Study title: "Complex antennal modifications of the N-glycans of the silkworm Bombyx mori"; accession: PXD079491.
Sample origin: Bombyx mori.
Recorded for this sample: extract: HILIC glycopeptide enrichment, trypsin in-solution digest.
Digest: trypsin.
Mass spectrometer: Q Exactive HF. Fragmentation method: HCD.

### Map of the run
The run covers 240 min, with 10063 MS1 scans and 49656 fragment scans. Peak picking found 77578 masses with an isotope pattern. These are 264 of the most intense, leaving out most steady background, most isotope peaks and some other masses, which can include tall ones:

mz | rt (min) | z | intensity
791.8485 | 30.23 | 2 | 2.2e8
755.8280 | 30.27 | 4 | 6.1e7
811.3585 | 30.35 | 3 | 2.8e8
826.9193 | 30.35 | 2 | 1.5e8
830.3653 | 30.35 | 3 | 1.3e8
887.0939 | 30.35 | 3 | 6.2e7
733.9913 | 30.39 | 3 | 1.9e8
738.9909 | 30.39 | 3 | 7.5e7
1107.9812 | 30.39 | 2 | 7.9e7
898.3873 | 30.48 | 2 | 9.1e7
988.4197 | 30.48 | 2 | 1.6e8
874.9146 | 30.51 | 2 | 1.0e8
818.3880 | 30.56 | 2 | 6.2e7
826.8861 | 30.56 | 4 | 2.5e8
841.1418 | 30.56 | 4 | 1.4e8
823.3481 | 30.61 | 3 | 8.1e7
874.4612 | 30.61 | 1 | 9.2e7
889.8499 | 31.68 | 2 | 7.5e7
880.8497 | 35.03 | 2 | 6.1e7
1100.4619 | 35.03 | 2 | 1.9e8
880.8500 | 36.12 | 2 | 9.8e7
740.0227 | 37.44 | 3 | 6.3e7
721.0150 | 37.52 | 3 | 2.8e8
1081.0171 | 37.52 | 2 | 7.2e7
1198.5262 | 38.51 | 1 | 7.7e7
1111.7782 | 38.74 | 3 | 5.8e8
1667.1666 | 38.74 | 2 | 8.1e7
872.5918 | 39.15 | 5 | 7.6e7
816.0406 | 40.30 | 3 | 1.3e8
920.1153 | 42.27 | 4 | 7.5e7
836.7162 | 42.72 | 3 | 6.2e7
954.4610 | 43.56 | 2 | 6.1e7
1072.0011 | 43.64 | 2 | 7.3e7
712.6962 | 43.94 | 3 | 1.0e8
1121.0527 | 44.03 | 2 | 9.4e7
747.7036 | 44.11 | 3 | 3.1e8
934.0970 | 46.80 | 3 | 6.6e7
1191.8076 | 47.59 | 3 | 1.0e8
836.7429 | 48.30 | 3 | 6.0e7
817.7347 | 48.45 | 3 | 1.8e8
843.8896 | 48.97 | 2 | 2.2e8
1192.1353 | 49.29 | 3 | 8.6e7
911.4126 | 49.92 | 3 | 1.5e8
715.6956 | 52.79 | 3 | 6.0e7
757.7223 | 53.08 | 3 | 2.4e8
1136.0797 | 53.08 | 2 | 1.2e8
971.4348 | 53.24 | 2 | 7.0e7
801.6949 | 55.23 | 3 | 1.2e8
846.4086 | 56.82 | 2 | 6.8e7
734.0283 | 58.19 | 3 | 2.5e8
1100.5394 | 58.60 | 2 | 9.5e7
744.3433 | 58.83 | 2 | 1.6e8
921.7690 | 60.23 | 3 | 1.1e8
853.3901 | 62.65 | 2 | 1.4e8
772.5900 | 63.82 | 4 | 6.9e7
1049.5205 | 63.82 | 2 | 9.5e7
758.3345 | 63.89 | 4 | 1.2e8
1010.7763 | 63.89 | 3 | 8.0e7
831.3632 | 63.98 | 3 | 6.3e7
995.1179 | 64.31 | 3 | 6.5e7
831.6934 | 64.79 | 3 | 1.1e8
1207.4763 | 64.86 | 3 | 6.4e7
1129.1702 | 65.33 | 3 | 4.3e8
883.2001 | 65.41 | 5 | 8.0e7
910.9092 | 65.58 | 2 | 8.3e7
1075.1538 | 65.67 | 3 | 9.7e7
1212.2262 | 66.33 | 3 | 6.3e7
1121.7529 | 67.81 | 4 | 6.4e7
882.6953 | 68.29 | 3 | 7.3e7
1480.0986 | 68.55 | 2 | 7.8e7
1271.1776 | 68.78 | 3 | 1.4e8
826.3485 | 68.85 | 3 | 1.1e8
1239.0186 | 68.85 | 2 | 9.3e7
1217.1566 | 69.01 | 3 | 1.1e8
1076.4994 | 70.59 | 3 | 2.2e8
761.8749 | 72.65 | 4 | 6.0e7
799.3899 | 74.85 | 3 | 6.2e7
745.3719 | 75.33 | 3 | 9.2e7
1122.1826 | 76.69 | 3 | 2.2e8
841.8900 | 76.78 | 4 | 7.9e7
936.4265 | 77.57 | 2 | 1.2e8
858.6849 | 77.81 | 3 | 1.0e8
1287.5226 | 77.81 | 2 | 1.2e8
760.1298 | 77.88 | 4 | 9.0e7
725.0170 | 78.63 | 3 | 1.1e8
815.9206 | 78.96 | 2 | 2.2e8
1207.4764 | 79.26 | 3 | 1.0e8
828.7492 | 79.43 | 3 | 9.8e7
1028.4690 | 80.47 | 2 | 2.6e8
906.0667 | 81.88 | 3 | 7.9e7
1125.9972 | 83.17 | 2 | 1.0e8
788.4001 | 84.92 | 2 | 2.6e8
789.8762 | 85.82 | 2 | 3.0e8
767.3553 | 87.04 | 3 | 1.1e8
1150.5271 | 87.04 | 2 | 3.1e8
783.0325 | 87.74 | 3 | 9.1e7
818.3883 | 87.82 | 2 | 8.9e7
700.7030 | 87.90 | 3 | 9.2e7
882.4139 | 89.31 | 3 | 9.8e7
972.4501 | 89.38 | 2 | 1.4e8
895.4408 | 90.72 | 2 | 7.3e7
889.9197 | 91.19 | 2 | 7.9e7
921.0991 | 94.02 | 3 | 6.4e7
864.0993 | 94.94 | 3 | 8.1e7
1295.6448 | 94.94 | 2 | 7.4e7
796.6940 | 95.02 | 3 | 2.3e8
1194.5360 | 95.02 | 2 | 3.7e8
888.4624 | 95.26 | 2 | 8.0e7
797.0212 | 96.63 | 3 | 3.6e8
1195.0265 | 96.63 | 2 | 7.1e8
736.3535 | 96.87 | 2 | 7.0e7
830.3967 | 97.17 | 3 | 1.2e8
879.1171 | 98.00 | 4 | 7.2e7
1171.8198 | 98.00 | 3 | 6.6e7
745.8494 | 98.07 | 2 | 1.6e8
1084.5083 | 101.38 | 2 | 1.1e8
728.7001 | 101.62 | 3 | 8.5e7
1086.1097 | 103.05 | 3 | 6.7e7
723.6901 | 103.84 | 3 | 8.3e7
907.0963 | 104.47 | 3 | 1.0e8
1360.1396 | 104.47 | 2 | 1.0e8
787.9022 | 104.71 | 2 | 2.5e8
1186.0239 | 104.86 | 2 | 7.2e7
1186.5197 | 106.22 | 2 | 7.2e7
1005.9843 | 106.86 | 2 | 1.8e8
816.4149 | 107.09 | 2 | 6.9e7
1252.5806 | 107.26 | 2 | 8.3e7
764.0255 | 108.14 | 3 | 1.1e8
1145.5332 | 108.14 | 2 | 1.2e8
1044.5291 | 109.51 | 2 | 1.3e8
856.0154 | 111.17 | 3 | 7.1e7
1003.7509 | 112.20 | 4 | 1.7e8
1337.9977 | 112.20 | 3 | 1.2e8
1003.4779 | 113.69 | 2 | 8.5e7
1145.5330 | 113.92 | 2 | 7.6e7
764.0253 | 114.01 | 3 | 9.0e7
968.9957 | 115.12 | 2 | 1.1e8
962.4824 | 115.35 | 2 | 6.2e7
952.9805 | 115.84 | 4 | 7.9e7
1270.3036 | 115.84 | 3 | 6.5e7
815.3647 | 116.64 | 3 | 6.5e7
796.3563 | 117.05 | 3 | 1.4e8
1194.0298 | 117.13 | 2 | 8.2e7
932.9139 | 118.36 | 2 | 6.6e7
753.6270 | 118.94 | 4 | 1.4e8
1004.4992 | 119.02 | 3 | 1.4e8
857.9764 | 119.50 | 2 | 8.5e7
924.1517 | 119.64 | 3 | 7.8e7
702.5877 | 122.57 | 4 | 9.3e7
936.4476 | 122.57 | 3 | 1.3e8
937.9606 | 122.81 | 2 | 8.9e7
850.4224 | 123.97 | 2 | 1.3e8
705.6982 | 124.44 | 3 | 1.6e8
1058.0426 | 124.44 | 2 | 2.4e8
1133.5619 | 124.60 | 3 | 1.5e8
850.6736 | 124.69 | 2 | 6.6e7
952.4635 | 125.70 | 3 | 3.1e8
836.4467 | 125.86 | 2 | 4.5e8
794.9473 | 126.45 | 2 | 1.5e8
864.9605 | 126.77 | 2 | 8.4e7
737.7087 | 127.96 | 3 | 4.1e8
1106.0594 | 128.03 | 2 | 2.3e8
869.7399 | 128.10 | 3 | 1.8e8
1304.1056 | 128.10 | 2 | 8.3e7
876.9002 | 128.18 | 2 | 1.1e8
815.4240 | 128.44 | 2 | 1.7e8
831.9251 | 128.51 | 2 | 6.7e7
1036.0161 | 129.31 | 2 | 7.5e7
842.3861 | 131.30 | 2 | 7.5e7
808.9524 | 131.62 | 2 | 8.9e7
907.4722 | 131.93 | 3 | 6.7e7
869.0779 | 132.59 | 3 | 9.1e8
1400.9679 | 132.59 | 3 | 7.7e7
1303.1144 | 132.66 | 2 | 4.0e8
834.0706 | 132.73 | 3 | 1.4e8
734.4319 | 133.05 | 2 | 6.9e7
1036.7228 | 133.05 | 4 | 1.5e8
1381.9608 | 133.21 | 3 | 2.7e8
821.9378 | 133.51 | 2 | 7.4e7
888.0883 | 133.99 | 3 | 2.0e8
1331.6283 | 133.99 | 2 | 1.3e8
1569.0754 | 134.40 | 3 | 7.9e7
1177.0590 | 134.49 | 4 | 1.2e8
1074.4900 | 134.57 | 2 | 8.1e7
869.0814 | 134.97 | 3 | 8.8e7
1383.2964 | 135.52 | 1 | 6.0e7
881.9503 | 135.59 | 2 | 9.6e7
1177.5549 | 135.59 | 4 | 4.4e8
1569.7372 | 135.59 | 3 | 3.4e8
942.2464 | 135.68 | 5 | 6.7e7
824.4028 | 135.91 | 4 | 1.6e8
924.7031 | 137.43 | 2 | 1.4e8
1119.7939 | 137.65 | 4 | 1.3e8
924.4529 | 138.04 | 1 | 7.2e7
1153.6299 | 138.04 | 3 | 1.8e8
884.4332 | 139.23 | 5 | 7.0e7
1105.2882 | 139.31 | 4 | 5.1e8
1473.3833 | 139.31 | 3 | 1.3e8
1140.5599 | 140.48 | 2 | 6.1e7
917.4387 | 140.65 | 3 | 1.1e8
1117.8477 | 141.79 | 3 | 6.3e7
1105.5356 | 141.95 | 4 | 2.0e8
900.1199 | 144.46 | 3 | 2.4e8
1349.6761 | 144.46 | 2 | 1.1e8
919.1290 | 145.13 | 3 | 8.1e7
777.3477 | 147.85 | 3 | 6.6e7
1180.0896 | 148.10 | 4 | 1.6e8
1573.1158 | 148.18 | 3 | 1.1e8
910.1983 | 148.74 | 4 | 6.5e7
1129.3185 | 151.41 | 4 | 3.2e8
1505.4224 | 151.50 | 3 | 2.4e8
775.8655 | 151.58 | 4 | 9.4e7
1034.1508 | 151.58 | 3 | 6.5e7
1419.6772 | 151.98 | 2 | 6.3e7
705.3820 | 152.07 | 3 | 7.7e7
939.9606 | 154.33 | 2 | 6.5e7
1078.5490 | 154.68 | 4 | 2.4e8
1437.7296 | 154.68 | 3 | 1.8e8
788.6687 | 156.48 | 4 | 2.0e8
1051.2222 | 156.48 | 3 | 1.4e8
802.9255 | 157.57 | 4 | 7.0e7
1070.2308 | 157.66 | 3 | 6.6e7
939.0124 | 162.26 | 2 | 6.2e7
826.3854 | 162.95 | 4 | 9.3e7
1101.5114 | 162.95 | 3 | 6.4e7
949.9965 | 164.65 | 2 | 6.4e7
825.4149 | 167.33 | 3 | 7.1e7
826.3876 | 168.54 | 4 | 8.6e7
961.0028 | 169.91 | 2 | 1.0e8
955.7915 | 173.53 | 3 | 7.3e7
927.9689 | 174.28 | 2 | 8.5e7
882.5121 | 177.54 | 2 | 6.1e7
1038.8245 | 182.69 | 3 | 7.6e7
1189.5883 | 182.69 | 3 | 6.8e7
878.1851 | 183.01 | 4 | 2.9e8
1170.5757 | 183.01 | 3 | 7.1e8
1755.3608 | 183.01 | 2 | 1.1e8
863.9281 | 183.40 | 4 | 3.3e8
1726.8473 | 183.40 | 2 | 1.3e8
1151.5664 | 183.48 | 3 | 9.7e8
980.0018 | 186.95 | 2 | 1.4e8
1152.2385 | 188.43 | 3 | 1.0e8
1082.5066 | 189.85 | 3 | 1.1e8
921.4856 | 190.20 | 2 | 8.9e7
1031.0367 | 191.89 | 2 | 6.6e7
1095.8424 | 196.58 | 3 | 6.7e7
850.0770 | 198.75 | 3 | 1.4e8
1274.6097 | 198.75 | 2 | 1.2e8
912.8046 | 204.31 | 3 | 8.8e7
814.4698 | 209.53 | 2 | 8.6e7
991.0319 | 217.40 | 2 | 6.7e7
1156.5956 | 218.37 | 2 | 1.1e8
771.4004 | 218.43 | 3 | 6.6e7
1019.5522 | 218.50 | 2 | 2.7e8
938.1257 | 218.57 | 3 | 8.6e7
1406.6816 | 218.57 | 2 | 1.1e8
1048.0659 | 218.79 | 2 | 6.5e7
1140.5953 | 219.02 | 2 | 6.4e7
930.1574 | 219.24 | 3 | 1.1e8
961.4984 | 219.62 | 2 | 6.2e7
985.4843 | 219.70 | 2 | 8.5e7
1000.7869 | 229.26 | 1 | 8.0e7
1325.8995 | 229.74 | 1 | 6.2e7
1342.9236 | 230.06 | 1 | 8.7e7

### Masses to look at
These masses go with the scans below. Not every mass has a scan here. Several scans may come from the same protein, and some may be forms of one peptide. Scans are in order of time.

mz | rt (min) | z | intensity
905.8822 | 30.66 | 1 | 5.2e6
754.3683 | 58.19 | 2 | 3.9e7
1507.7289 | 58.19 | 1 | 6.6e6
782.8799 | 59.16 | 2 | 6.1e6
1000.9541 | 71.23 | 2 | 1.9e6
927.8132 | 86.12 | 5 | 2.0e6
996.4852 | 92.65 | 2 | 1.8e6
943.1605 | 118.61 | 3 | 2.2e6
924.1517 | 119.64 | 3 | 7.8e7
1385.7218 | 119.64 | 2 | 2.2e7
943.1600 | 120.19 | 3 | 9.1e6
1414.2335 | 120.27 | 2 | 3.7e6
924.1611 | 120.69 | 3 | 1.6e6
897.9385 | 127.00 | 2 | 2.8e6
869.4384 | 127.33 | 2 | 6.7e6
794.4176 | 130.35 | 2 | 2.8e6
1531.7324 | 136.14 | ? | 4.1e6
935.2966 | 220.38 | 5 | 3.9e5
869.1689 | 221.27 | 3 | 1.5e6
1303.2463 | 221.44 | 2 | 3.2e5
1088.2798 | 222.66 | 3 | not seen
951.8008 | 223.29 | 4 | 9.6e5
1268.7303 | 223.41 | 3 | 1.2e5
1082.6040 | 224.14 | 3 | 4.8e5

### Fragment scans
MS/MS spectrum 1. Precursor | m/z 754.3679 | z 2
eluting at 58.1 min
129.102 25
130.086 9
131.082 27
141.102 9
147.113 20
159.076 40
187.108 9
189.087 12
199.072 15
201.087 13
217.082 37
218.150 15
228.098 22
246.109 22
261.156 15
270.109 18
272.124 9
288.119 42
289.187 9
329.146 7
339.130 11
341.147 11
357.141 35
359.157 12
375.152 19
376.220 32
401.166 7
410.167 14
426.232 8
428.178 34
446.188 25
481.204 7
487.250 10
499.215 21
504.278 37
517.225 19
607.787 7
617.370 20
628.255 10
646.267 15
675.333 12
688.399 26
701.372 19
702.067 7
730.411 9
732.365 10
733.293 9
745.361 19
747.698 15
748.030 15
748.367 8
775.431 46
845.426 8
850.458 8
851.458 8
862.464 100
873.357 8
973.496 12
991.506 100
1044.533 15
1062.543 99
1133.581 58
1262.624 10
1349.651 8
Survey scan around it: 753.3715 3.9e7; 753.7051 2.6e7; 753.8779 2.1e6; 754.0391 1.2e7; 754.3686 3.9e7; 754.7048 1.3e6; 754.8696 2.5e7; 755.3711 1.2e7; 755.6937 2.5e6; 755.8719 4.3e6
Sequence: SASEAAESSAIQSAAK
Match confidence: 0.99
Identified fragments: y1-H2O at 129.102, y1-NH3 at 130.086, a2 at 131.082, y1 at 147.113, b2 at 159.076, SE-CO internal at 189.087, SE-H2O internal at 199.072, EA internal at 201.087, SE internal at 217.082, y2 at 218.150, b3-H2O at 228.098, b3 at 246.109, ASE-H2O internal at 270.109, EAA internal at 272.124, ASE internal at 288.119, y3 at 289.187, b4-H2O at 357.141, ASEA internal at 359.157, b4 at 375.152, y4 at 376.220, EAAE internal at 401.166, b5-H2O at 428.178, b5 at 446.188, y5-NH3 at 487.250, b6-H2O at 499.215, y5 at 504.278, b6 at 517.225, b7-H2O at 628.255, b7 at 646.267, y14(2+) at 675.333, y7 at 688.399, b8 at 733.293, precursor-H2O(2+) at 745.361, y8 at 775.431, y9 at 862.464, b10-H2O at 873.357, y10-H2O at 973.496, y10 at 991.506, y11-H2O at 1044.533, y11 at 1062.543, y12 at 1133.581, y13 at 1262.624, y14 at 1349.651

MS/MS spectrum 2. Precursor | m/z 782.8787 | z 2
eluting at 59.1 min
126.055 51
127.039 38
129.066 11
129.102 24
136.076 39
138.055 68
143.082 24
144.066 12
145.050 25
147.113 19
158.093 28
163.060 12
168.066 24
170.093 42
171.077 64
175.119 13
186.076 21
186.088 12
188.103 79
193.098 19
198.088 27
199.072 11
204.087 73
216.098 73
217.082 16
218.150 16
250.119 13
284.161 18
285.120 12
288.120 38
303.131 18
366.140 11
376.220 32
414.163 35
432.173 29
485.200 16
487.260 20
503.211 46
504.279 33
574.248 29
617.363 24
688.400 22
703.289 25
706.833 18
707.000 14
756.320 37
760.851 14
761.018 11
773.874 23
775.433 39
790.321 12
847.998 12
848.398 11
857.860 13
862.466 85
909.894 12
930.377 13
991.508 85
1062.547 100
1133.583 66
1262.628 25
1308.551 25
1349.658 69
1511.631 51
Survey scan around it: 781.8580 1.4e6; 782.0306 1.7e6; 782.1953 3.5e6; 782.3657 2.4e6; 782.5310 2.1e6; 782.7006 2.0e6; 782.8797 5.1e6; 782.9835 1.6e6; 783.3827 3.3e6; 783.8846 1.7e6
Against scan 1, this peptide measures about 57.02 Da heavier. The peaks in common include scan 1's y7, y8, y9, y10, y11, y12, y13 and y14. Moved by the same mass: that scan's b2 to 216.098, b3 to 303.131, b4 to 432.173, b5 to 503.211, b6 to 574.248.
Sequence: [Carbamidomethyl]-SASEAAESSAIQSAAK
Match confidence: 0.60
Identified fragments: y1-H2O at 129.102, AA internal at 143.082, y1 at 147.113, a2 at 188.103, b2-H2O at 198.088, SE-H2O internal at 199.072, b2 at 216.098, SE internal at 217.082, y2 at 218.150, b3-H2O at 285.120, ASE internal at 288.120, b3 at 303.131, y4 at 376.220, b4-H2O at 414.163, b4 at 432.173, b5-H2O at 485.200, b5 at 503.211, y5 at 504.279, b6 at 574.248, y6 at 617.363, y7 at 688.400, b7 at 703.289, precursor-H2O(2+) at 773.874, y8 at 775.433, b8 at 790.321, y9 at 862.466, b10-H2O at 930.377, y10 at 991.508, y11 at 1062.547, y12 at 1133.583, y13 at 1262.628, y14 at 1349.658

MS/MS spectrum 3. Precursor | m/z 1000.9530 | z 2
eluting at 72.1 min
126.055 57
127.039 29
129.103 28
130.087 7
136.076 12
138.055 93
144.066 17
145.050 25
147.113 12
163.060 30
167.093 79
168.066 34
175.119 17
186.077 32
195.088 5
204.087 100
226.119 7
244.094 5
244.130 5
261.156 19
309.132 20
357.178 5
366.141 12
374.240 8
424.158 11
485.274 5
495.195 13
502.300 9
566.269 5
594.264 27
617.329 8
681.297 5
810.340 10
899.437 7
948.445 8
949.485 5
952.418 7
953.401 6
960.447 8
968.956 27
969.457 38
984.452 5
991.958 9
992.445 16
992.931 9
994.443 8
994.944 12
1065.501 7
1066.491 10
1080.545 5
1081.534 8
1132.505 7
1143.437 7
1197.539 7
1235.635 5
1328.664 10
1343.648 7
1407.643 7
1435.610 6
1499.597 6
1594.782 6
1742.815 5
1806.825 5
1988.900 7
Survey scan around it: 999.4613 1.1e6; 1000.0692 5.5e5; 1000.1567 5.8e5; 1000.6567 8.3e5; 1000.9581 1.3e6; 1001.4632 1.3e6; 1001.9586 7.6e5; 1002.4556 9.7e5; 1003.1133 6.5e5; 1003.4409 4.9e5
Sequence: none found

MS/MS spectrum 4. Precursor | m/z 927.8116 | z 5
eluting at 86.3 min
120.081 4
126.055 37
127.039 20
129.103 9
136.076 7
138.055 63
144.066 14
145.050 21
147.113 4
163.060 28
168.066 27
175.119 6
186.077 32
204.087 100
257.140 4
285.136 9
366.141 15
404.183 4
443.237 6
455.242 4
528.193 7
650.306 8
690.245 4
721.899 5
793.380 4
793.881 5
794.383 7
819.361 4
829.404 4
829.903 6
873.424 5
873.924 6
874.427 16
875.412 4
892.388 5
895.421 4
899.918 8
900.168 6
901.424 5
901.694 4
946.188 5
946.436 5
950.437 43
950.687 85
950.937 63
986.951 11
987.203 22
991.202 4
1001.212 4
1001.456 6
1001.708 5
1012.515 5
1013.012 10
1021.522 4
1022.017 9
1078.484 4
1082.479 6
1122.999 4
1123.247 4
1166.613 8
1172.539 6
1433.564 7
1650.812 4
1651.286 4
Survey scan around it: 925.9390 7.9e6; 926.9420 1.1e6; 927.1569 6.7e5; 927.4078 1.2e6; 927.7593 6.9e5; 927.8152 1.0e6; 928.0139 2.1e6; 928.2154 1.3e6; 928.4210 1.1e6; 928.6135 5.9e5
Sequence: HFGLVSGGSYN[Glycan:HexNAc2Hex3Fuc1]SSQGC[Carbamidomethyl]RPYEIPPC[Carbamidomethyl]EHHVPGNR at M+1
Match confidence: 0.90
Identified fragments: imm F at 120.081, imm Y at 136.076, HexNAc fragment at 138.055, HexNAc fragment at 144.066, HexNAc-2H2O at 168.066, y1 at 175.119, HexNAc-H2O at 186.077, HexNAc at 204.087, a2 at 257.140, b2 at 285.136, HexHexNAc at 366.141, y4 at 443.237, b4 at 455.242, Hex2HexNAc at 528.193, y11(2+) at 650.306, y15(2+) at 901.424, b18(2+) at 946.436, Y1(4+) at 950.437, Y1(4+) 13C at 950.687, Y1(4+) 13C2 at 950.937, Y1+Fuc(4+) at 986.951, Y1+Fuc(4+) 13C at 987.203, Y2(4+) at 1001.212, Y2(4+) 13C at 1001.456, Y2(4+) 13C2 at 1001.708

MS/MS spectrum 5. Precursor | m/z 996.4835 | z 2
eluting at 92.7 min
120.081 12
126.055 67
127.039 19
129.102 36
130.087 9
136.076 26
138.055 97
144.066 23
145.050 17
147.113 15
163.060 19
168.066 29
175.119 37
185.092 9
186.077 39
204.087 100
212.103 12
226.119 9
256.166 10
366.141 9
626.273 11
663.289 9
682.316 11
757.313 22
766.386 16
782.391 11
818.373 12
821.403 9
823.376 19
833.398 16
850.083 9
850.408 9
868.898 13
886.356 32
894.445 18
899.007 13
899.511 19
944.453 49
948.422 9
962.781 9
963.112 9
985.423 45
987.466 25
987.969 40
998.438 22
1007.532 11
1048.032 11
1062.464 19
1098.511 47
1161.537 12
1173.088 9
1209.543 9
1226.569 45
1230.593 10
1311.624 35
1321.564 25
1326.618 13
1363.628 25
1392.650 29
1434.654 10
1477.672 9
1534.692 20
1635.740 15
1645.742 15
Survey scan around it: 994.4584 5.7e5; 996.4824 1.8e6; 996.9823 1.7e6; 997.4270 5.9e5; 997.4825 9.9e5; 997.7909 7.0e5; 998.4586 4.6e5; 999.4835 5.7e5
Sequence: AALTTGNHQIVEMC[Carbamidomethyl]YQR
Match confidence: 0.99
Identified fragments: imm Y at 136.076, y1 at 175.119, b3 at 256.166, y4 at 626.273, y10(2+) at 682.316, y5 at 757.313, b8 at 766.386, y13(2+) at 818.373, y14(2+) at 868.898, y6 at 886.356, b9 at 894.445, y7 at 985.423, precursor-H2O(2+) at 987.466, precursor-NH3(2+) at 987.969, b10 at 1007.532, y8 at 1098.511, y9-NH3 at 1209.543, y9 at 1226.569, y10 at 1363.628, y11 at 1477.672, y12 at 1534.692, y13 at 1635.740

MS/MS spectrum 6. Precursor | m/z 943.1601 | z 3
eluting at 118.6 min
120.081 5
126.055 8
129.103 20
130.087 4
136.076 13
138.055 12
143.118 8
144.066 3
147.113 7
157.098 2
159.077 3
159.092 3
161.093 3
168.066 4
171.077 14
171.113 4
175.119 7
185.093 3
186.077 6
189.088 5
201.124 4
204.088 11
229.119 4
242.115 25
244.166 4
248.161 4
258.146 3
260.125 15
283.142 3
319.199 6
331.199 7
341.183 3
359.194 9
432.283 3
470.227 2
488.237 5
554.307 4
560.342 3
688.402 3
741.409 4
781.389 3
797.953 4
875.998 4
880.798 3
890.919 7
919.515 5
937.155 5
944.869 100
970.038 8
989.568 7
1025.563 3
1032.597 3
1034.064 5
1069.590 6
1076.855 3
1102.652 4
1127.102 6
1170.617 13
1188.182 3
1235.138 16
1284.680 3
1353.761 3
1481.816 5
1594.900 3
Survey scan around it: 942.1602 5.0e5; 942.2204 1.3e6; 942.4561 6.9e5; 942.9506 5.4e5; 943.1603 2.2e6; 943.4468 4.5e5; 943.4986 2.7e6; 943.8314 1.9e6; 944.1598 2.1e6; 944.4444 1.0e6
Sequence: TSAVESDAQTSGVLGAGH[Carbamidomethyl]ISTIQGAIATK
Match confidence: 0.75
Identified fragments: y1-H2O at 129.103, y1-NH3 at 130.087, AV-CO internal at 143.118, y1 at 147.113, GV internal at 157.098, SA internal at 159.077, a2 at 161.093, b2-H2O at 171.077, AV internal at 171.113, b2 at 189.088, IS internal at 201.124, VE internal at 229.119, b3-H2O at 242.115, y2 at 248.161, SAV internal at 258.146, b3 at 260.125, y3 at 319.199, a4 at 331.199, b4-H2O at 341.183, b4 at 359.194, y4 at 432.283, b5-H2O at 470.227, b5 at 488.237, y6 at 560.342, y7 at 688.402, y15(2+) at 741.409, y16(2+) at 797.953, y18(2+) at 875.998, y19(2+) at 919.515, precursor-H2O(3+) at 937.155, y20(2+) at 970.038, y10 at 989.568, y21-NH3(2+) at 1025.563, y21(2+) at 1034.064, y22(2+) at 1069.590, y11 at 1102.652, y23(2+) at 1127.102, y24(2+) at 1170.617, y25(2+) at 1235.138, y26(2+) at 1284.680, y13 at 1353.761, y15 at 1481.816, y16 at 1594.900

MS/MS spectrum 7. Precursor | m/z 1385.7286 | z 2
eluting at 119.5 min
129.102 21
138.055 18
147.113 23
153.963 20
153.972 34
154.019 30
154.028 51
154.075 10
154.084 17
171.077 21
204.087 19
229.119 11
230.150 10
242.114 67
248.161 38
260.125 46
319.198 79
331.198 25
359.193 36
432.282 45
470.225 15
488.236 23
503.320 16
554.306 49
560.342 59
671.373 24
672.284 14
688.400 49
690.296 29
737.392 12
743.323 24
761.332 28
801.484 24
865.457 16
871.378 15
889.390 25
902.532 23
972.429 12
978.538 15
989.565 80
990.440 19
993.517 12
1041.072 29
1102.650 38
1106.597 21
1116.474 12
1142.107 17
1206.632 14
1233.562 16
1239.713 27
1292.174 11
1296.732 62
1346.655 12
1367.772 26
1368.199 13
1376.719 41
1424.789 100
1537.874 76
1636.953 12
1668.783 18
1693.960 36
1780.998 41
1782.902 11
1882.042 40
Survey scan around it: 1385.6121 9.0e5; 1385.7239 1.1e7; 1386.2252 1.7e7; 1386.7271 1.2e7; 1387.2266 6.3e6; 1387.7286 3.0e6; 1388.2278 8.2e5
Sequence: TSAVESDAQTSGVLGAGHISTIQGAIATK
Match confidence: 0.99
Identified fragments: y1-H2O at 129.102, y1 at 147.113, b2-H2O at 171.077, VE internal at 229.119, y2-H2O at 230.150, b3-H2O at 242.114, y2 at 248.161, b3 at 260.125, y3 at 319.198, a4 at 331.198, b4 at 359.193, y4 at 432.282, b5-H2O at 470.225, b5 at 488.236, y5 at 503.320, y6 at 560.342, y7-NH3 at 671.373, b7-H2O at 672.284, y7 at 688.400, b7 at 690.296, b8-H2O at 743.323, b8 at 761.332, y8 at 801.484, b9-H2O at 871.378, b9 at 889.390, y9 at 902.532, b10-H2O at 972.429, y10 at 989.565, b10 at 990.440, y22(2+) at 1041.072, y11 at 1102.650, b12-H2O at 1116.474, y24(2+) at 1142.107, y25(2+) at 1206.632, b13 at 1233.562, y12 at 1239.713, y13 at 1296.732, b14 at 1346.655, y14 at 1367.772, precursor-H2O(2+) at 1376.719, y15 at 1424.789, y16 at 1537.874, y17 at 1636.953, b18 at 1668.783, y18 at 1693.960, y19 at 1780.998, y20 at 1882.042

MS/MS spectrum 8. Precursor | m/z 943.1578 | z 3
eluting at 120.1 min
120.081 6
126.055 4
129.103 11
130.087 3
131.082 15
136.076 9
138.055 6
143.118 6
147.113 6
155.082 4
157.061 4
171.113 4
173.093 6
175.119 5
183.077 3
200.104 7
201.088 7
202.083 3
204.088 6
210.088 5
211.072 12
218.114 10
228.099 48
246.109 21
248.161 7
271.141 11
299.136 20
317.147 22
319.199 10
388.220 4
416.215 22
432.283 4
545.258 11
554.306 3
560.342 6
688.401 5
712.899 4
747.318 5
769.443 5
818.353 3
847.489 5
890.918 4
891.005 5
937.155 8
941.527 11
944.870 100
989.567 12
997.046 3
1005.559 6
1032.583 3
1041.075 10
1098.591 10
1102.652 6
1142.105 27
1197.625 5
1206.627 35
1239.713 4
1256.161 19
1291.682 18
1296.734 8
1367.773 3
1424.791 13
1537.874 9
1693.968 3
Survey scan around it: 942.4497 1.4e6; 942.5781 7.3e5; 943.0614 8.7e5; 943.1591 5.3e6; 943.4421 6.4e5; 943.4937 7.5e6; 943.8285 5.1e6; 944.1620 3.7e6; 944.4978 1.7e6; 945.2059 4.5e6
Relative to scan 7, this peptide measures about 57.01 Da heavier. Shared peaks include scan 7's y13, y14, y15, y16, y18, y22(2+), y24(2+) and y25(2+). Shifted by that mass: scan 7's b5 to 545.258, b7 to 747.318, b8 to 818.353.
Sequence: [Carbamidomethyl]-TSAVESDAQTSGVLGAGHISTIQGAIATK
Match confidence: 0.70
Identified fragments: y1-H2O at 129.103, y1-NH3 at 130.087, a1 at 131.082, AV-CO internal at 143.118, y1 at 147.113, AT-H2O internal at 155.082, AV internal at 171.113, AT internal at 173.093, AQ internal at 200.104, a2 at 218.114, b2-H2O at 228.099, b2 at 246.109, y2 at 248.161, b3-H2O at 299.136, b3 at 317.147, y3 at 319.199, a4 at 388.220, b4 at 416.215, y4 at 432.283, b5 at 545.258, y6 at 560.342, y7 at 688.401, y15(2+) at 712.899, b7 at 747.318, y16(2+) at 769.443, b8 at 818.353, y18(2+) at 847.489, y19(2+) at 891.005, precursor-H2O(3+) at 937.155, y20(2+) at 941.527, y10 at 989.567, y21-NH3(2+) at 997.046, y21(2+) at 1005.559, y22(2+) at 1041.075, y23(2+) at 1098.591, y11 at 1102.652, y24(2+) at 1142.105, y25-H2O(2+) at 1197.625, y25(2+) at 1206.627, y12 at 1239.713, y26(2+) at 1256.161, y27(2+) at 1291.682, y13 at 1296.734, y14 at 1367.773, y15 at 1424.791, y16 at 1537.874, y18 at 1693.968

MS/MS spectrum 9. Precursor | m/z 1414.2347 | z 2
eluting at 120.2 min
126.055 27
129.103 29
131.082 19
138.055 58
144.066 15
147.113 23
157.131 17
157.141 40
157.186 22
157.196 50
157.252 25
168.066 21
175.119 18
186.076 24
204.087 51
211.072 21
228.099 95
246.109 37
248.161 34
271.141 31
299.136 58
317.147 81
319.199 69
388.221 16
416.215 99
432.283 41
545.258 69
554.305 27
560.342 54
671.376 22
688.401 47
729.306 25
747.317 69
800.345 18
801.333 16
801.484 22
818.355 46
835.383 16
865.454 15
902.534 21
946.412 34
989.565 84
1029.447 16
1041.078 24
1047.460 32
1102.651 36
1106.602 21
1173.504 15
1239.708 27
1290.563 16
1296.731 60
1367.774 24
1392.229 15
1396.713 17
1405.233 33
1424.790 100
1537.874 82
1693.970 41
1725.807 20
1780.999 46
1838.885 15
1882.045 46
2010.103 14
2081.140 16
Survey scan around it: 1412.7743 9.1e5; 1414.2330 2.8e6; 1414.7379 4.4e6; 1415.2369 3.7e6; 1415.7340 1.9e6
Against scan 7, the neutral mass is about 57.01 Da heavier. The peaks in common include that scan's y13, y14, y15, y16, y18, y19, y20 and y22(2+). Moved by the same mass: scan 7's b4 to 416.215, b5 to 545.258, b7 to 747.317, b8 to 818.355, b9 to 946.412.
Sequence: [Carbamidomethyl]-TSAVESDAQTSGVLGAGHISTIQGAIATK
Match confidence: 0.70
Identified fragments: y1-H2O at 129.103, a1 at 131.082, y1 at 147.113, b2-H2O at 228.099, b2 at 246.109, y2 at 248.161, b3-H2O at 299.136, b3 at 317.147, y3 at 319.199, a4 at 388.221, b4 at 416.215, y4 at 432.283, b5 at 545.258, y6 at 560.342, y7-NH3 at 671.376, y7 at 688.401, b7-H2O at 729.306, b7 at 747.317, b8-H2O at 800.345, y8 at 801.484, b8 at 818.355, y9 at 902.534, b9 at 946.412, y10 at 989.565, b10-H2O at 1029.447, y22(2+) at 1041.078, b10 at 1047.460, y11 at 1102.651, b12-H2O at 1173.504, y12 at 1239.708, y13 at 1296.731, y14 at 1367.774, precursor-H2O(2+) at 1405.233, y15 at 1424.790, y16 at 1537.874, y18 at 1693.970, b18 at 1725.807, y19 at 1780.999, b19 at 1838.885, y20 at 1882.045, y21 at 2010.103, y22 at 2081.140

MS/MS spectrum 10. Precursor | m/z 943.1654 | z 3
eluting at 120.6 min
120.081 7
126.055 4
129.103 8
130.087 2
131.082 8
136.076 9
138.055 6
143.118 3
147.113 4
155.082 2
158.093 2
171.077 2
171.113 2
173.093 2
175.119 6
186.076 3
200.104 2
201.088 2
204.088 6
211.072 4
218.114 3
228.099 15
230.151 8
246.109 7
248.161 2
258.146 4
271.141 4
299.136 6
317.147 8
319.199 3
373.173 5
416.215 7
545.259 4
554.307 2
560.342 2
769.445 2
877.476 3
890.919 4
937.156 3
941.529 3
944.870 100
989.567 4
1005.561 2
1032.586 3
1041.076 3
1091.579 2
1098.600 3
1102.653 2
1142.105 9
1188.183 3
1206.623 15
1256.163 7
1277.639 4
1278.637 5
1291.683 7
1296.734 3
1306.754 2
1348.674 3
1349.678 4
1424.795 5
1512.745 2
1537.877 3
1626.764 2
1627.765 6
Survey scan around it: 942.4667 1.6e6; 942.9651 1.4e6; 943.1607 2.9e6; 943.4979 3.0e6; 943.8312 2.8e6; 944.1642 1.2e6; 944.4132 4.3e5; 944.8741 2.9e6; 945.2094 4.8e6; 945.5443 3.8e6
Against scan 7, this peptide measures about 57.03 Da heavier. Shared peaks include that scan's y10, y11, y13, y15, y16, y22(2+), y24(2+) and y25(2+). Shifted by that mass: scan 7's b4 to 416.215, b5 to 545.259.
Sequence: [Carbamidomethyl]-TSAVESDAQTSGVLGAGHISTIQGAIATK
Match confidence: 0.70
Identified fragments: y1-H2O at 129.103, y1-NH3 at 130.087, a1 at 131.082, y1 at 147.113, a2 at 218.114, b2-H2O at 228.099, y2-H2O at 230.151, b2 at 246.109, y2 at 248.161, SAV internal at 258.146, b3-H2O at 299.136, b3 at 317.147, y3 at 319.199, b4 at 416.215, b5 at 545.259, y6 at 560.342, y16(2+) at 769.445, precursor-H2O(3+) at 937.156, y20(2+) at 941.529, y10 at 989.567, y21(2+) at 1005.561, y22(2+) at 1041.076, y23(2+) at 1098.600, y11 at 1102.653, y24(2+) at 1142.105, y25(2+) at 1206.623, y26(2+) at 1256.163, y27(2+) at 1291.683, y13 at 1296.734, y15 at 1424.795, y16 at 1537.877

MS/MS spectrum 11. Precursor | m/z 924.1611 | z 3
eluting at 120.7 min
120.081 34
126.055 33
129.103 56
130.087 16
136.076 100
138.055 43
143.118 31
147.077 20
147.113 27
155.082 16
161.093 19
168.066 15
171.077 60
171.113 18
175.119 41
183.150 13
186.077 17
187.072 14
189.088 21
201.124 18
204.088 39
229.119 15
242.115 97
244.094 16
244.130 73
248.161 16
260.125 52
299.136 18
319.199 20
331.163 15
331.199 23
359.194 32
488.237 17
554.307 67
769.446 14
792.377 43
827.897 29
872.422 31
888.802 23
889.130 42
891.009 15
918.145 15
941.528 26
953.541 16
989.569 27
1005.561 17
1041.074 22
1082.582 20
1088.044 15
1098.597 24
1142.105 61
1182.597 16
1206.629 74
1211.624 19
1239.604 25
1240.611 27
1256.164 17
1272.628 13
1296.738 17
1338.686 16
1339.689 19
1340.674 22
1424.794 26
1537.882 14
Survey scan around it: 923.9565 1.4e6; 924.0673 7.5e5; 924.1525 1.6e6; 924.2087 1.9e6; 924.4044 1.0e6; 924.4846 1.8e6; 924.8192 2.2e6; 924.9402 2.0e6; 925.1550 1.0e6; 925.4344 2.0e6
The same neutral mass as scan 7, at another charge. The peaks in common include scan 7's y3, y10, y13, y15, y16, y22(2+), y24(2+) and y25(2+).
Sequence: TSAVESDAQTSGVLGAGHISTIQGAIATK
Match confidence: 0.99
Identified fragments: y1-H2O at 129.103, y1-NH3 at 130.087, AV-CO internal at 143.118, y1 at 147.113, a2 at 161.093, b2-H2O at 171.077, AV internal at 171.113, DA internal at 187.072, b2 at 189.088, IS internal at 201.124, VE internal at 229.119, b3-H2O at 242.115, SGV internal at 244.130, y2 at 248.161, b3 at 260.125, y3 at 319.199, a4 at 331.199, b4 at 359.194, b5 at 488.237, y16(2+) at 769.446, y19(2+) at 891.009, precursor-H2O(3+) at 918.145, y20(2+) at 941.528, y10 at 989.569, y21(2+) at 1005.561, y22(2+) at 1041.074, y23(2+) at 1098.597, y24(2+) at 1142.105, y25(2+) at 1206.629, y26(2+) at 1256.164, y13 at 1296.738, y15 at 1424.794, y16 at 1537.882

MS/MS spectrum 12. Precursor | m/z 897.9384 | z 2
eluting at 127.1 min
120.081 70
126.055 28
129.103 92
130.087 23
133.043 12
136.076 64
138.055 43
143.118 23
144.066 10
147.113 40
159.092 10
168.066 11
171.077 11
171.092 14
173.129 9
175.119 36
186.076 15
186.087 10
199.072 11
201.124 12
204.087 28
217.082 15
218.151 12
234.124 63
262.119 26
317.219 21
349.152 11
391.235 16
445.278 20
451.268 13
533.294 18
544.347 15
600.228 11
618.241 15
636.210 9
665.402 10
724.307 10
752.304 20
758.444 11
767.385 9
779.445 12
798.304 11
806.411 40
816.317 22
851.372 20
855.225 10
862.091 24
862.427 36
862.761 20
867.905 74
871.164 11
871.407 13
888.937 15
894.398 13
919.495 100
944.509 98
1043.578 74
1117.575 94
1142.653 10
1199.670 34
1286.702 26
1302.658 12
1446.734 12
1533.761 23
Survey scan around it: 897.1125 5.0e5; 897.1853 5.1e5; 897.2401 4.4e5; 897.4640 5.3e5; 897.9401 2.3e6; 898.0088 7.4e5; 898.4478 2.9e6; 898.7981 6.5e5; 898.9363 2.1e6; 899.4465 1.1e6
Sequence: [Carbamidomethyl]-GFSC[Carbamidomethyl]SGVVGEDVVQGLK
Match confidence: 0.50
Identified fragments: imm F at 120.081, y1-H2O at 129.103, y1-NH3 at 130.087, imm C(cam) at 133.043, y1 at 147.113, a2 at 234.124, b2 at 262.119, y3 at 317.219, b3 at 349.152, y4 at 445.278, y5 at 544.347, a7 at 724.307, b7 at 752.304, y7 at 758.444, y15(2+) at 767.385, b8 at 851.372, precursor-H2O(2+) at 888.937, y9 at 944.509, y10 at 1043.578, y11 at 1142.653, y12 at 1199.670, y13 at 1286.702, y14 at 1446.734, y15 at 1533.761

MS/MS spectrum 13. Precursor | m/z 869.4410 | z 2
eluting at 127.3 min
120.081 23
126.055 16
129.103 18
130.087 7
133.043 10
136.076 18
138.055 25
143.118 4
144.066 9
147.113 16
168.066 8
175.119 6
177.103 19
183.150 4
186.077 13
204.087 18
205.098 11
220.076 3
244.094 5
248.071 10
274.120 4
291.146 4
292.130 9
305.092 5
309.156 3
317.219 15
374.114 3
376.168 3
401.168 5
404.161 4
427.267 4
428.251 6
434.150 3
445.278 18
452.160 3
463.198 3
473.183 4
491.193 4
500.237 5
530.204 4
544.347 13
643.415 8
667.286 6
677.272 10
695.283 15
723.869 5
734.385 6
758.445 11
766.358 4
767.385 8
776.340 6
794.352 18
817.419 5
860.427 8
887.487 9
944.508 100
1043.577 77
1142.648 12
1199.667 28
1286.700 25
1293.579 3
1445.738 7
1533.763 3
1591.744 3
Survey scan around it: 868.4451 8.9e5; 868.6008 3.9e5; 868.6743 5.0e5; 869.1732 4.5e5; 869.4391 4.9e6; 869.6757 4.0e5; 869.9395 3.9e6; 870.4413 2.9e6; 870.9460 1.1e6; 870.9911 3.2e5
Sequence: GFSC[Carbamidomethyl]SGVVGEDVVQGLK
Match confidence: 0.99
Identified fragments: imm F at 120.081, y1-H2O at 129.103, y1-NH3 at 130.087, imm C(cam) at 133.043, y1 at 147.113, a2 at 177.103, b2 at 205.098, SC[Carbamidomethyl]-CO internal at 220.076, SC[Carbamidomethyl] internal at 248.071, b3-H2O at 274.120, b3 at 292.130, C[Carbamidomethyl]SG internal at 305.092, y3 at 317.219, VGED internal at 401.168, C[Carbamidomethyl]SGV internal at 404.161, y4-H2O at 427.267, y4-NH3 at 428.251, b4-H2O at 434.150, y4 at 445.278, b4 at 452.160, y5 at 544.347, y6 at 643.415, a7 at 667.286, b7-H2O at 677.272, b7 at 695.283, y14(2+) at 723.869, y7 at 758.445, a8 at 766.358, y15(2+) at 767.385, b8-H2O at 776.340, b8 at 794.352, precursor-H2O(2+) at 860.427, y8 at 887.487, y9 at 944.508, y10 at 1043.577, y11 at 1142.648, y12 at 1199.667, y13 at 1286.700, b13 at 1293.579, y15 at 1533.763, b16 at 1591.744

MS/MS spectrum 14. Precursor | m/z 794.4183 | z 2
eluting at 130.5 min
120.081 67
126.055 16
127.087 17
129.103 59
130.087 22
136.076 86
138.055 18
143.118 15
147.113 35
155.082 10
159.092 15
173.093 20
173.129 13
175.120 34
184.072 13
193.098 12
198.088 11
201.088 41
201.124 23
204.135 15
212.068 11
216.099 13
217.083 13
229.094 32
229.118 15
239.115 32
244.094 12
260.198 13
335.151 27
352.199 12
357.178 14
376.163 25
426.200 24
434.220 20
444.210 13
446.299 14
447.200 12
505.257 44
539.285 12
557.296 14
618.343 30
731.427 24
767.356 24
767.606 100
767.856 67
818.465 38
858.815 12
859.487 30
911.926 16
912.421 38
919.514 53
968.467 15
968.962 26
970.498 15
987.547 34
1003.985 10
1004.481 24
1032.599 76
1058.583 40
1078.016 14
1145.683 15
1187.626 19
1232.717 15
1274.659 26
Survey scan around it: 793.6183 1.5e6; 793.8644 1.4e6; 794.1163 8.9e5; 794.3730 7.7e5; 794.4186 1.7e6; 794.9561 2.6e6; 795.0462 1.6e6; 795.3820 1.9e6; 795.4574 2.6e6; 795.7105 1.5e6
Sequence: AELSEAQQLLAVC[Carbamidomethyl]R
Match confidence: 0.99
Identified fragments: a2 at 173.093, y1 at 175.120, b2 at 201.088, y2 at 335.151, y3 at 434.220, y4 at 505.257, y5 at 618.343, y6 at 731.427, y7 at 859.487, y8 at 987.547, y9 at 1058.583, y10 at 1187.626, y11 at 1274.659
Likely also present: IDQSILTGESVSVIK (2+, m/z 794.95): y1 at 147.113, b2 at 229.118, y2 at 260.198, b3 at 357.178, b4 at 444.210, y4 at 446.299, b5 at 557.296, y8 at 818.465, y9 at 919.514, y10 at 1032.599, y11 at 1145.683, y12 at 1232.717

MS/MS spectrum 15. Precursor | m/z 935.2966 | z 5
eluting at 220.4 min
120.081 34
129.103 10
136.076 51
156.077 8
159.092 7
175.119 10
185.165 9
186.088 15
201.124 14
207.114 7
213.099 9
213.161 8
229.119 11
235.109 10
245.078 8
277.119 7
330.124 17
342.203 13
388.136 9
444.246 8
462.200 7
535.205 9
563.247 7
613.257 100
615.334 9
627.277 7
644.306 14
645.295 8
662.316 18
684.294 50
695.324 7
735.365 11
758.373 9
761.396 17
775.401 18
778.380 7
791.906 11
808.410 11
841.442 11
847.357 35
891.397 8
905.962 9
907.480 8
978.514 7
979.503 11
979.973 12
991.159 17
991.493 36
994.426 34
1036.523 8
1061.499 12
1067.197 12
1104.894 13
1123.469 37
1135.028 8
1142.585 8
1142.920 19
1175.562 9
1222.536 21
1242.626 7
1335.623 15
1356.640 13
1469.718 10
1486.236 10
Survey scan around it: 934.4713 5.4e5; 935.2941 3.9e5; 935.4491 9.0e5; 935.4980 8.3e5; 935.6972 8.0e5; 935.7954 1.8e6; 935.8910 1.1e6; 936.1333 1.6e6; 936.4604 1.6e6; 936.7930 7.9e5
Sequence: YAEPFAVGLVTVLIDIPYDIVAVKFVHWTWHDTDPNIFDR
Match confidence: 0.60
Identified fragments: imm F at 120.081, imm Y at 136.076, imm W at 159.092, y1 at 175.119, a2 at 207.114, b2 at 235.109, LID internal at 342.203, y6 at 761.396, b7 at 778.380, y24(3+) at 991.159, y24(3+) 13C at 991.493, y26(3+) at 1067.197, y27(3+) at 1104.894, y28(3+) at 1142.585, y28(3+) 13C at 1142.920, y24(2+) at 1486.236

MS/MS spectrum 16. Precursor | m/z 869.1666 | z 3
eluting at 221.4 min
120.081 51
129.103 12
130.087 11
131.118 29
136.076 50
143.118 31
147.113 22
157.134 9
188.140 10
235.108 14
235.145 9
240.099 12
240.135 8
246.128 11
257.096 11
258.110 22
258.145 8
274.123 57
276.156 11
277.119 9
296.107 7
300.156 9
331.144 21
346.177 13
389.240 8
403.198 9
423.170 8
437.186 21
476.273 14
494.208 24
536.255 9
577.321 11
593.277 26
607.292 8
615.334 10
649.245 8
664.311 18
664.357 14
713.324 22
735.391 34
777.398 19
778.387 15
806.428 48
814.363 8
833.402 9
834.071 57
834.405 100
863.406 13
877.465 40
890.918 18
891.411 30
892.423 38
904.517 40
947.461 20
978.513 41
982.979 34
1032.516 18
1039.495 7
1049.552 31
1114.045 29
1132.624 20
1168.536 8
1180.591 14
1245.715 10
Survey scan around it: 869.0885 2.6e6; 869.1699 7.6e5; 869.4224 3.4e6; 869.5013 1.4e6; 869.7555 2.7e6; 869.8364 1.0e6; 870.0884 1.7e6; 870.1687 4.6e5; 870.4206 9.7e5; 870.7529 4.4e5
Sequence: YAEPFAVGLVTVLIDIPYDIVAVK
Match confidence: 0.90
Identified fragments: imm F at 120.081, y1-H2O at 129.103, y1-NH3 at 130.087, imm Y at 136.076, y1 at 147.113, b2 at 235.108, b7 at 778.387, y8 at 904.517, y10 at 1132.624, y11 at 1245.715
Likely also present: LC[Carbamidomethyl]YVALDFEQEMQTAAASTSLEK (3+, m/z 869.09): b2 at 274.123, y2 at 276.156, y3 at 389.240, b3 at 437.186, y4 at 476.273, b4 at 536.255, y5 at 577.321, b5 at 607.292, y6 at 664.357, y7 at 735.391, y8 at 806.428, y9 at 877.465, y10 at 978.513

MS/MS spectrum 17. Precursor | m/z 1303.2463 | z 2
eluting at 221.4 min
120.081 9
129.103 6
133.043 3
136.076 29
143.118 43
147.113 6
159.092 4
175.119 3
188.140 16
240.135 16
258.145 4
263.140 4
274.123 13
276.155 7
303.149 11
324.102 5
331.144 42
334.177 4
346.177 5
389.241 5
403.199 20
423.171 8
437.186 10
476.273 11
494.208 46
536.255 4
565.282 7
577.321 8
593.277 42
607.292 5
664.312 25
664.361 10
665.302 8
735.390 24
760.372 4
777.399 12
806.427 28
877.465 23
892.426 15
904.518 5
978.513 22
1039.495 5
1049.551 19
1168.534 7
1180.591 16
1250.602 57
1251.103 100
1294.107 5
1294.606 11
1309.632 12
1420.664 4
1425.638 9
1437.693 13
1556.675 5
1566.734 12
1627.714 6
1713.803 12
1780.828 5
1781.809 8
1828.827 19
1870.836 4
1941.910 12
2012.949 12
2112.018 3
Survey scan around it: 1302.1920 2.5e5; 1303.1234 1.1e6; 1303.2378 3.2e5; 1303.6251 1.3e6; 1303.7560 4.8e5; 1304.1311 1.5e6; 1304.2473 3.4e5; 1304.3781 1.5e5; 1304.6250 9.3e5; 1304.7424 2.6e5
Sequence: YAEPFAVGLVTVLIDIPYDIVAVK
Match confidence: 0.60
Identified fragments: imm F at 120.081, y1-H2O at 129.103, imm Y at 136.076, y1 at 147.113, b7-H2O at 760.372, y8 at 904.518
Likely also present: LC[Carbamidomethyl]YVALDFEQEMQTAAASTSLEK (2+, m/z 1303.13): b2 at 274.123, y2 at 276.155, y3 at 389.241, b3 at 437.186, y4 at 476.273, b4 at 536.255, y5 at 577.321, b5 at 607.292, y7 at 735.390, y8 at 806.427, y9 at 877.465, y10 at 978.513, b13 at 1627.714, b16 at 1870.836

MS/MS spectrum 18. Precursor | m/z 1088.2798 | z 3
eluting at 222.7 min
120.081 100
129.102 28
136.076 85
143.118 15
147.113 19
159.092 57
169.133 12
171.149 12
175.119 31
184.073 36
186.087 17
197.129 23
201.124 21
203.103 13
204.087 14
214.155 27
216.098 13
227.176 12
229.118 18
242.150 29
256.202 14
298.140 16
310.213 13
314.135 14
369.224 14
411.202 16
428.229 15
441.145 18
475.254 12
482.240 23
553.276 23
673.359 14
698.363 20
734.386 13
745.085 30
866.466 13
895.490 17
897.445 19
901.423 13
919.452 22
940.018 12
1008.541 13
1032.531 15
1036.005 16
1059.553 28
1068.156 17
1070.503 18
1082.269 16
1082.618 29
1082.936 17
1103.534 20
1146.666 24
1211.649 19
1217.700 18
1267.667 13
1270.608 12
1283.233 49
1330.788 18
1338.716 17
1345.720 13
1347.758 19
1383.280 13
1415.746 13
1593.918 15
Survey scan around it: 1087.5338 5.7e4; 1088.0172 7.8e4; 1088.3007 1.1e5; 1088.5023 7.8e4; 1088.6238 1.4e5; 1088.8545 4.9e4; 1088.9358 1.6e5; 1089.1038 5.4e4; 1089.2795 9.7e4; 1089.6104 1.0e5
Sequence: QLWAAQPTYIISQAVYVLAGLLTLFHAFK
Match confidence: 0.90
Identified fragments: imm F at 120.081, y1-H2O at 129.102, imm Y at 136.076, y1 at 147.113, imm W at 159.092, IS internal at 201.124, a2 at 214.155, SQ internal at 216.098, II internal at 227.176, b2 at 242.150, b3-NH3 at 411.202, b3 at 428.229, PTYI internal at 475.254, b4-NH3 at 482.240, b5-NH3 at 553.276, b6 at 698.363, precursor-H2O(3+) at 1082.269, y10 at 1146.666, y11 at 1217.700, y23(2+) at 1283.233, y12 at 1330.788

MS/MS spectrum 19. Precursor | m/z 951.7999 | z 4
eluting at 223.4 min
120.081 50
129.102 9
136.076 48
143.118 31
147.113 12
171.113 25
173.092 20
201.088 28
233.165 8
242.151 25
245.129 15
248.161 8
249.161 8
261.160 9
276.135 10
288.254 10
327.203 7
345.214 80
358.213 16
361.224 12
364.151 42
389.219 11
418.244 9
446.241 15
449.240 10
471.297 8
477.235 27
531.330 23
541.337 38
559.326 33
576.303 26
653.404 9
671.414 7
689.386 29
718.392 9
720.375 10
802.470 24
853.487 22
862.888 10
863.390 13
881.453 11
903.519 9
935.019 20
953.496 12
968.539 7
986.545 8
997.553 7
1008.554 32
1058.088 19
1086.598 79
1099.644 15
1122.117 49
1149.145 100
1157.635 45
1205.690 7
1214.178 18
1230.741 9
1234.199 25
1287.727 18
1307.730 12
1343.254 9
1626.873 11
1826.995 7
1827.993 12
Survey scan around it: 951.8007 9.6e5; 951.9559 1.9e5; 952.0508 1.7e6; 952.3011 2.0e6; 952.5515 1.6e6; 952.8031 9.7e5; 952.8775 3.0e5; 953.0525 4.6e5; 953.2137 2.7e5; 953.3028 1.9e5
Sequence: AEYIVLLTTILFLAAGVFYGLYFRTIQSVPVPTK
Match confidence: 0.99
Identified fragments: imm F at 120.081, y1-H2O at 129.102, imm Y at 136.076, GL-CO internal at 143.118, y1 at 147.113, GL internal at 171.113, a2 at 173.092, b2 at 201.088, LF-CO internal at 233.165, IQ internal at 242.151, y2 at 248.161, LF internal at 261.160, y3-H2O at 327.203, y3 at 345.214, b3 at 364.151, a4 at 449.240, b4 at 477.235, y5 at 541.337, b5 at 576.303, b6 at 689.386, b7 at 802.470, y15(2+) at 853.487, b8 at 903.519, y16(2+) at 935.019, y17(2+) at 1008.554, y18(2+) at 1058.088, y19(2+) at 1086.598, b10-H2O at 1099.644, y20(2+) at 1122.117, y21(2+) at 1157.635, y22(2+) at 1214.178, b11 at 1230.741

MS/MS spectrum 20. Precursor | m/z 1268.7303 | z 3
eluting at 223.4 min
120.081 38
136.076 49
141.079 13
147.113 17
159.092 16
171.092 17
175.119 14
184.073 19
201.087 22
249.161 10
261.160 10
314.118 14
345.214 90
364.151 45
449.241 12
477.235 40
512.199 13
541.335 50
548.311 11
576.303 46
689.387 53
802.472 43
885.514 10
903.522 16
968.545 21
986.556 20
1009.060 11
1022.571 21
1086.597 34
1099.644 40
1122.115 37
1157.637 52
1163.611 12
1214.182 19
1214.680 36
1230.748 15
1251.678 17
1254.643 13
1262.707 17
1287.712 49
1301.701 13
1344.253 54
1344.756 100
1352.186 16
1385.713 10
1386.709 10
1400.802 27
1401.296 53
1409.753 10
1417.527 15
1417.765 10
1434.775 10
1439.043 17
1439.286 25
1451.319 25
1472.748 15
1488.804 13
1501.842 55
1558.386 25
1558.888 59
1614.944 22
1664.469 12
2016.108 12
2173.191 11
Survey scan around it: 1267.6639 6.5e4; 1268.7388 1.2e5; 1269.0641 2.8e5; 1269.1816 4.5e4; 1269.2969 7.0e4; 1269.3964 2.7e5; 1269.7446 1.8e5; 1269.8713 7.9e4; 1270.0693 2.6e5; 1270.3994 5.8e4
The same neutral mass as scan 19, at another charge and at about the same time. Recurring here: scan 19's b11, y1, y3, y5, y19(2+), y20(2+), y21(2+) and y22(2+).
Sequence: AEYIVLLTTILFLAAGVFYGLYFRTIQSVPVPTK
Match confidence: 0.99
Identified fragments: imm F at 120.081, imm Y at 136.076, y1 at 147.113, b2 at 201.087, LF internal at 261.160, y3 at 345.214, b3 at 364.151, a4 at 449.241, b4 at 477.235, y5 at 541.335, a5 at 548.311, b5 at 576.303, b6 at 689.387, b7 at 802.472, b8-H2O at 885.514, b8 at 903.522, b9-H2O at 986.556, y19(2+) at 1086.597, b10-H2O at 1099.644, y20(2+) at 1122.115, y21(2+) at 1157.637, y22(2+) at 1214.182, y22(2+) 13C at 1214.680, b11 at 1230.748, precursor-H2O(3+) at 1262.707, y23(2+) at 1287.712, y24(2+) at 1344.253, y24(2+) 13C at 1344.756, y25(2+) at 1400.802, y25(2+) 13C at 1401.296, y26(2+) at 1451.319, y27(2+) at 1501.842, y28(2+) at 1558.386, y28(2+) 13C at 1558.888, y30(2+) at 1664.469, y17 at 2016.108

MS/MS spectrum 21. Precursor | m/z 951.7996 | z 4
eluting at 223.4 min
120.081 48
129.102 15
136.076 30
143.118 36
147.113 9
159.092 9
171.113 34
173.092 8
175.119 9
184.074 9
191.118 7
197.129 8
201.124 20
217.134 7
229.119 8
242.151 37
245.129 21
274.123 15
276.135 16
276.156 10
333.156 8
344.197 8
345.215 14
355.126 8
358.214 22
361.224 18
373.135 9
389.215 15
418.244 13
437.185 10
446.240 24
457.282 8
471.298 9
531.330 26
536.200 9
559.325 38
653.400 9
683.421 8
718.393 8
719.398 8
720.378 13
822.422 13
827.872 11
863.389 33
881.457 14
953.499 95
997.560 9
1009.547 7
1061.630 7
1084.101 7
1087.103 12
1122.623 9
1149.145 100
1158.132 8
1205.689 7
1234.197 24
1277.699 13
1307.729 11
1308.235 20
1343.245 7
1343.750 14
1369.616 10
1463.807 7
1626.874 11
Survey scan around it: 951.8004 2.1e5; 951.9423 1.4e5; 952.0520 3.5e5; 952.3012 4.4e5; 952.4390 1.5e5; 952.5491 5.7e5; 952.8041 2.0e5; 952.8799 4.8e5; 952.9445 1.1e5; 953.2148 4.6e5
Sequence: AEYIVLLTTILFLAAGVFYGLYFRTIQSVPVPTK
Match confidence: 0.40
Not ruled out: LAGIVLIVVGFFLVMLPDNWPDYIMRLLRWSR at M+1, 0.20
Identified fragments (best match): imm F at 120.081, y1-H2O at 129.102, imm Y at 136.076, y1 at 147.113, a2 at 173.092, y3 at 345.215

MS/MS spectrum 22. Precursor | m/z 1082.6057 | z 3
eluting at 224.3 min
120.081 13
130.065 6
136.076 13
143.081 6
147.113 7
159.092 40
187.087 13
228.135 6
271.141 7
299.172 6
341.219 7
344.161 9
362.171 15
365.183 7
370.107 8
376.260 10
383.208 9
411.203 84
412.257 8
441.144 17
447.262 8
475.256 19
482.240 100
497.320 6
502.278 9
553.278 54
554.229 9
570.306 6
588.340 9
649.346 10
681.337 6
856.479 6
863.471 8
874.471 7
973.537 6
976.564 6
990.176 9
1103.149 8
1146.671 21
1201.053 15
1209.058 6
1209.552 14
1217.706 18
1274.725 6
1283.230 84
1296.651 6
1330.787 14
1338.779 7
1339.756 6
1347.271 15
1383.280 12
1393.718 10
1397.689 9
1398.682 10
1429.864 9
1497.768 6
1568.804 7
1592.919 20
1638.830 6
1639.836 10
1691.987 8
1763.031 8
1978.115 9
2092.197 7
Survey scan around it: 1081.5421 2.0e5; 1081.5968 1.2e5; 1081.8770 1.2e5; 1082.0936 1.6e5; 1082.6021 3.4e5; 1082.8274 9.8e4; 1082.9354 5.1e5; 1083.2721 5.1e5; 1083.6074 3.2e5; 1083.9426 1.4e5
Against scan 18, this peptide measures about 17.02 Da lighter. Shared peaks include that scan's y1, y10, y11, y12 and y23(2+). Moved by the same mass: scan 18's b3 to 411.203, b6 to 681.337.
Sequence: [Gln->pyro-Glu]-QLWAAQPTYIISQAVYVLAGLLTLFHAFK
Match confidence: 0.99
Identified fragments: imm F at 120.081, imm Y at 136.076, AA internal at 143.081, y1 at 147.113, imm W at 159.092, AAQ internal at 271.141, QAV internal at 299.172, VLAG internal at 341.219, PTY-H2O internal at 344.161, PTY internal at 362.171, a3 at 383.208, b3 at 411.203, YVLA internal at 447.262, PTYI internal at 475.256, b4 at 482.240, y4 at 502.278, b5 at 553.278, PTYII internal at 588.340, y5 at 649.346, b6 at 681.337, y7 at 863.471, y8 at 976.564, y10 at 1146.671, y11 at 1217.706, y23-NH3(2+) at 1274.725, y23(2+) at 1283.230, y12 at 1330.787, y24(2+) at 1347.271, y13 at 1429.864, y14 at 1592.919, y15 at 1691.987, y16 at 1763.031, y18 at 1978.115

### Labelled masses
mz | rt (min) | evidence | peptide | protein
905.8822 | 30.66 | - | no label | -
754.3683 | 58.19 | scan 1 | SASEAAESSAIQSAAK | BmorCPH3
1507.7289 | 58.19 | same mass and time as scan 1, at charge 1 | SASEAAESSAIQSAAK | BmorCPH3
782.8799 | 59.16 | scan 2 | [Carbamidomethyl]-SASEAAESSAIQSAAK (uncertain) | BmorCPH3, if the peptide is right
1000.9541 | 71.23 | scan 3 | no label | -
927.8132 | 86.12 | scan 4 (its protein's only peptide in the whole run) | HFGLVSGGSYN[Glycan:HexNAc2Hex3Fuc1]SSQGC[Carbamidomethyl]RPYEIPPC[Carbamidomethyl]EHHVPGNR at M+1 | Cathepsin B (Q9BLI9) (rests on one peptide)
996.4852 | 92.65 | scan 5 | AALTTGNHQIVEMC[Carbamidomethyl]YQR | Coatomer subunit alpha (A0A8R2M7A2)
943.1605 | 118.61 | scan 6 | TSAVESDAQTSGVLGAGH[Carbamidomethyl]ISTIQGAIATK (uncertain) | BmorCPH3, if the peptide is right
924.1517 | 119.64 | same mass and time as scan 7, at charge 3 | TSAVESDAQTSGVLGAGHISTIQGAIATK | BmorCPH3
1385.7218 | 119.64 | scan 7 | TSAVESDAQTSGVLGAGHISTIQGAIATK | BmorCPH3
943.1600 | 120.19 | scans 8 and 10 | [Carbamidomethyl]-TSAVESDAQTSGVLGAGHISTIQGAIATK (uncertain) | BmorCPH3, if the peptide is right
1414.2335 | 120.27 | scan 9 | [Carbamidomethyl]-TSAVESDAQTSGVLGAGHISTIQGAIATK (uncertain) | BmorCPH3, if the peptide is right
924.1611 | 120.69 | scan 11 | TSAVESDAQTSGVLGAGHISTIQGAIATK | BmorCPH3
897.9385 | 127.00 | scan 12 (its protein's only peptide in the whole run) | [Carbamidomethyl]-GFSC[Carbamidomethyl]SGVVGEDVVQGLK (only a guess) | Phosphotransferase (A0A8R2DNB2), if the peptide is right (rests on one peptide)
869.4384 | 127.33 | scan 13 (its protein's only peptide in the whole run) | GFSC[Carbamidomethyl]SGVVGEDVVQGLK | Phosphotransferase (A0A8R2DNB2) (rests on one peptide)
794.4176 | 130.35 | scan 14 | AELSEAQQLLAVC[Carbamidomethyl]R | Coatomer subunit alpha (A0A8R2M7A2)
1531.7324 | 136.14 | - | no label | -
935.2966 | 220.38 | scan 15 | YAEPFAVGLVTVLIDIPYDIVAVKFVHWTWHDTDPNIFDR (uncertain) | DUF7802 domain-containing protein (A0A8R2AVK2), if the peptide is right
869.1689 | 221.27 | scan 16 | YAEPFAVGLVTVLIDIPYDIVAVK | DUF7802 domain-containing protein (A0A8R2AVK2)
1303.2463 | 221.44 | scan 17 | YAEPFAVGLVTVLIDIPYDIVAVK (uncertain) | DUF7802 domain-containing protein (A0A8R2AVK2), if the peptide is right
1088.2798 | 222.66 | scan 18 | QLWAAQPTYIISQAVYVLAGLLTLFHAFK | DUF7802 domain-containing protein (A0A8R2AVK2)
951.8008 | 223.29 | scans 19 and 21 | AEYIVLLTTILFLAAGVFYGLYFRTIQSVPVPTK | DUF7802 domain-containing protein (A0A8R2AVK2)
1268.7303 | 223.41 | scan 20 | AEYIVLLTTILFLAAGVFYGLYFRTIQSVPVPTK | DUF7802 domain-containing protein (A0A8R2AVK2)
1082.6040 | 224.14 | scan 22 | [Gln->pyro-Glu]-QLWAAQPTYIISQAVYVLAGLLTLFHAFK | DUF7802 domain-containing protein (A0A8R2AVK2)

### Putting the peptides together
- Scans 1, 7 and 11: 2 peptides of Putative cuticle protein (BmorCPH3, C0H6F9). These scans cover residues 206-250 of its 280 residues. Scans 2, 6, 8, 9 and 10 may belong here too.
- Scans 5 and 14: 2 peptides of Coatomer subunit alpha (100379186, A0A8R2M7A2). These scans cover residues 693-709 and 1055-1068 of its 1235 residues.
- Scans 16, 18, 19, 20 and 22: 3 peptides of DUF7802 domain-containing protein (A0A8R2AVK2). These scans cover residues 23-51, 125-148 and 373-406 of its 411 residues. Scans 15, 17 and 21 may belong here too.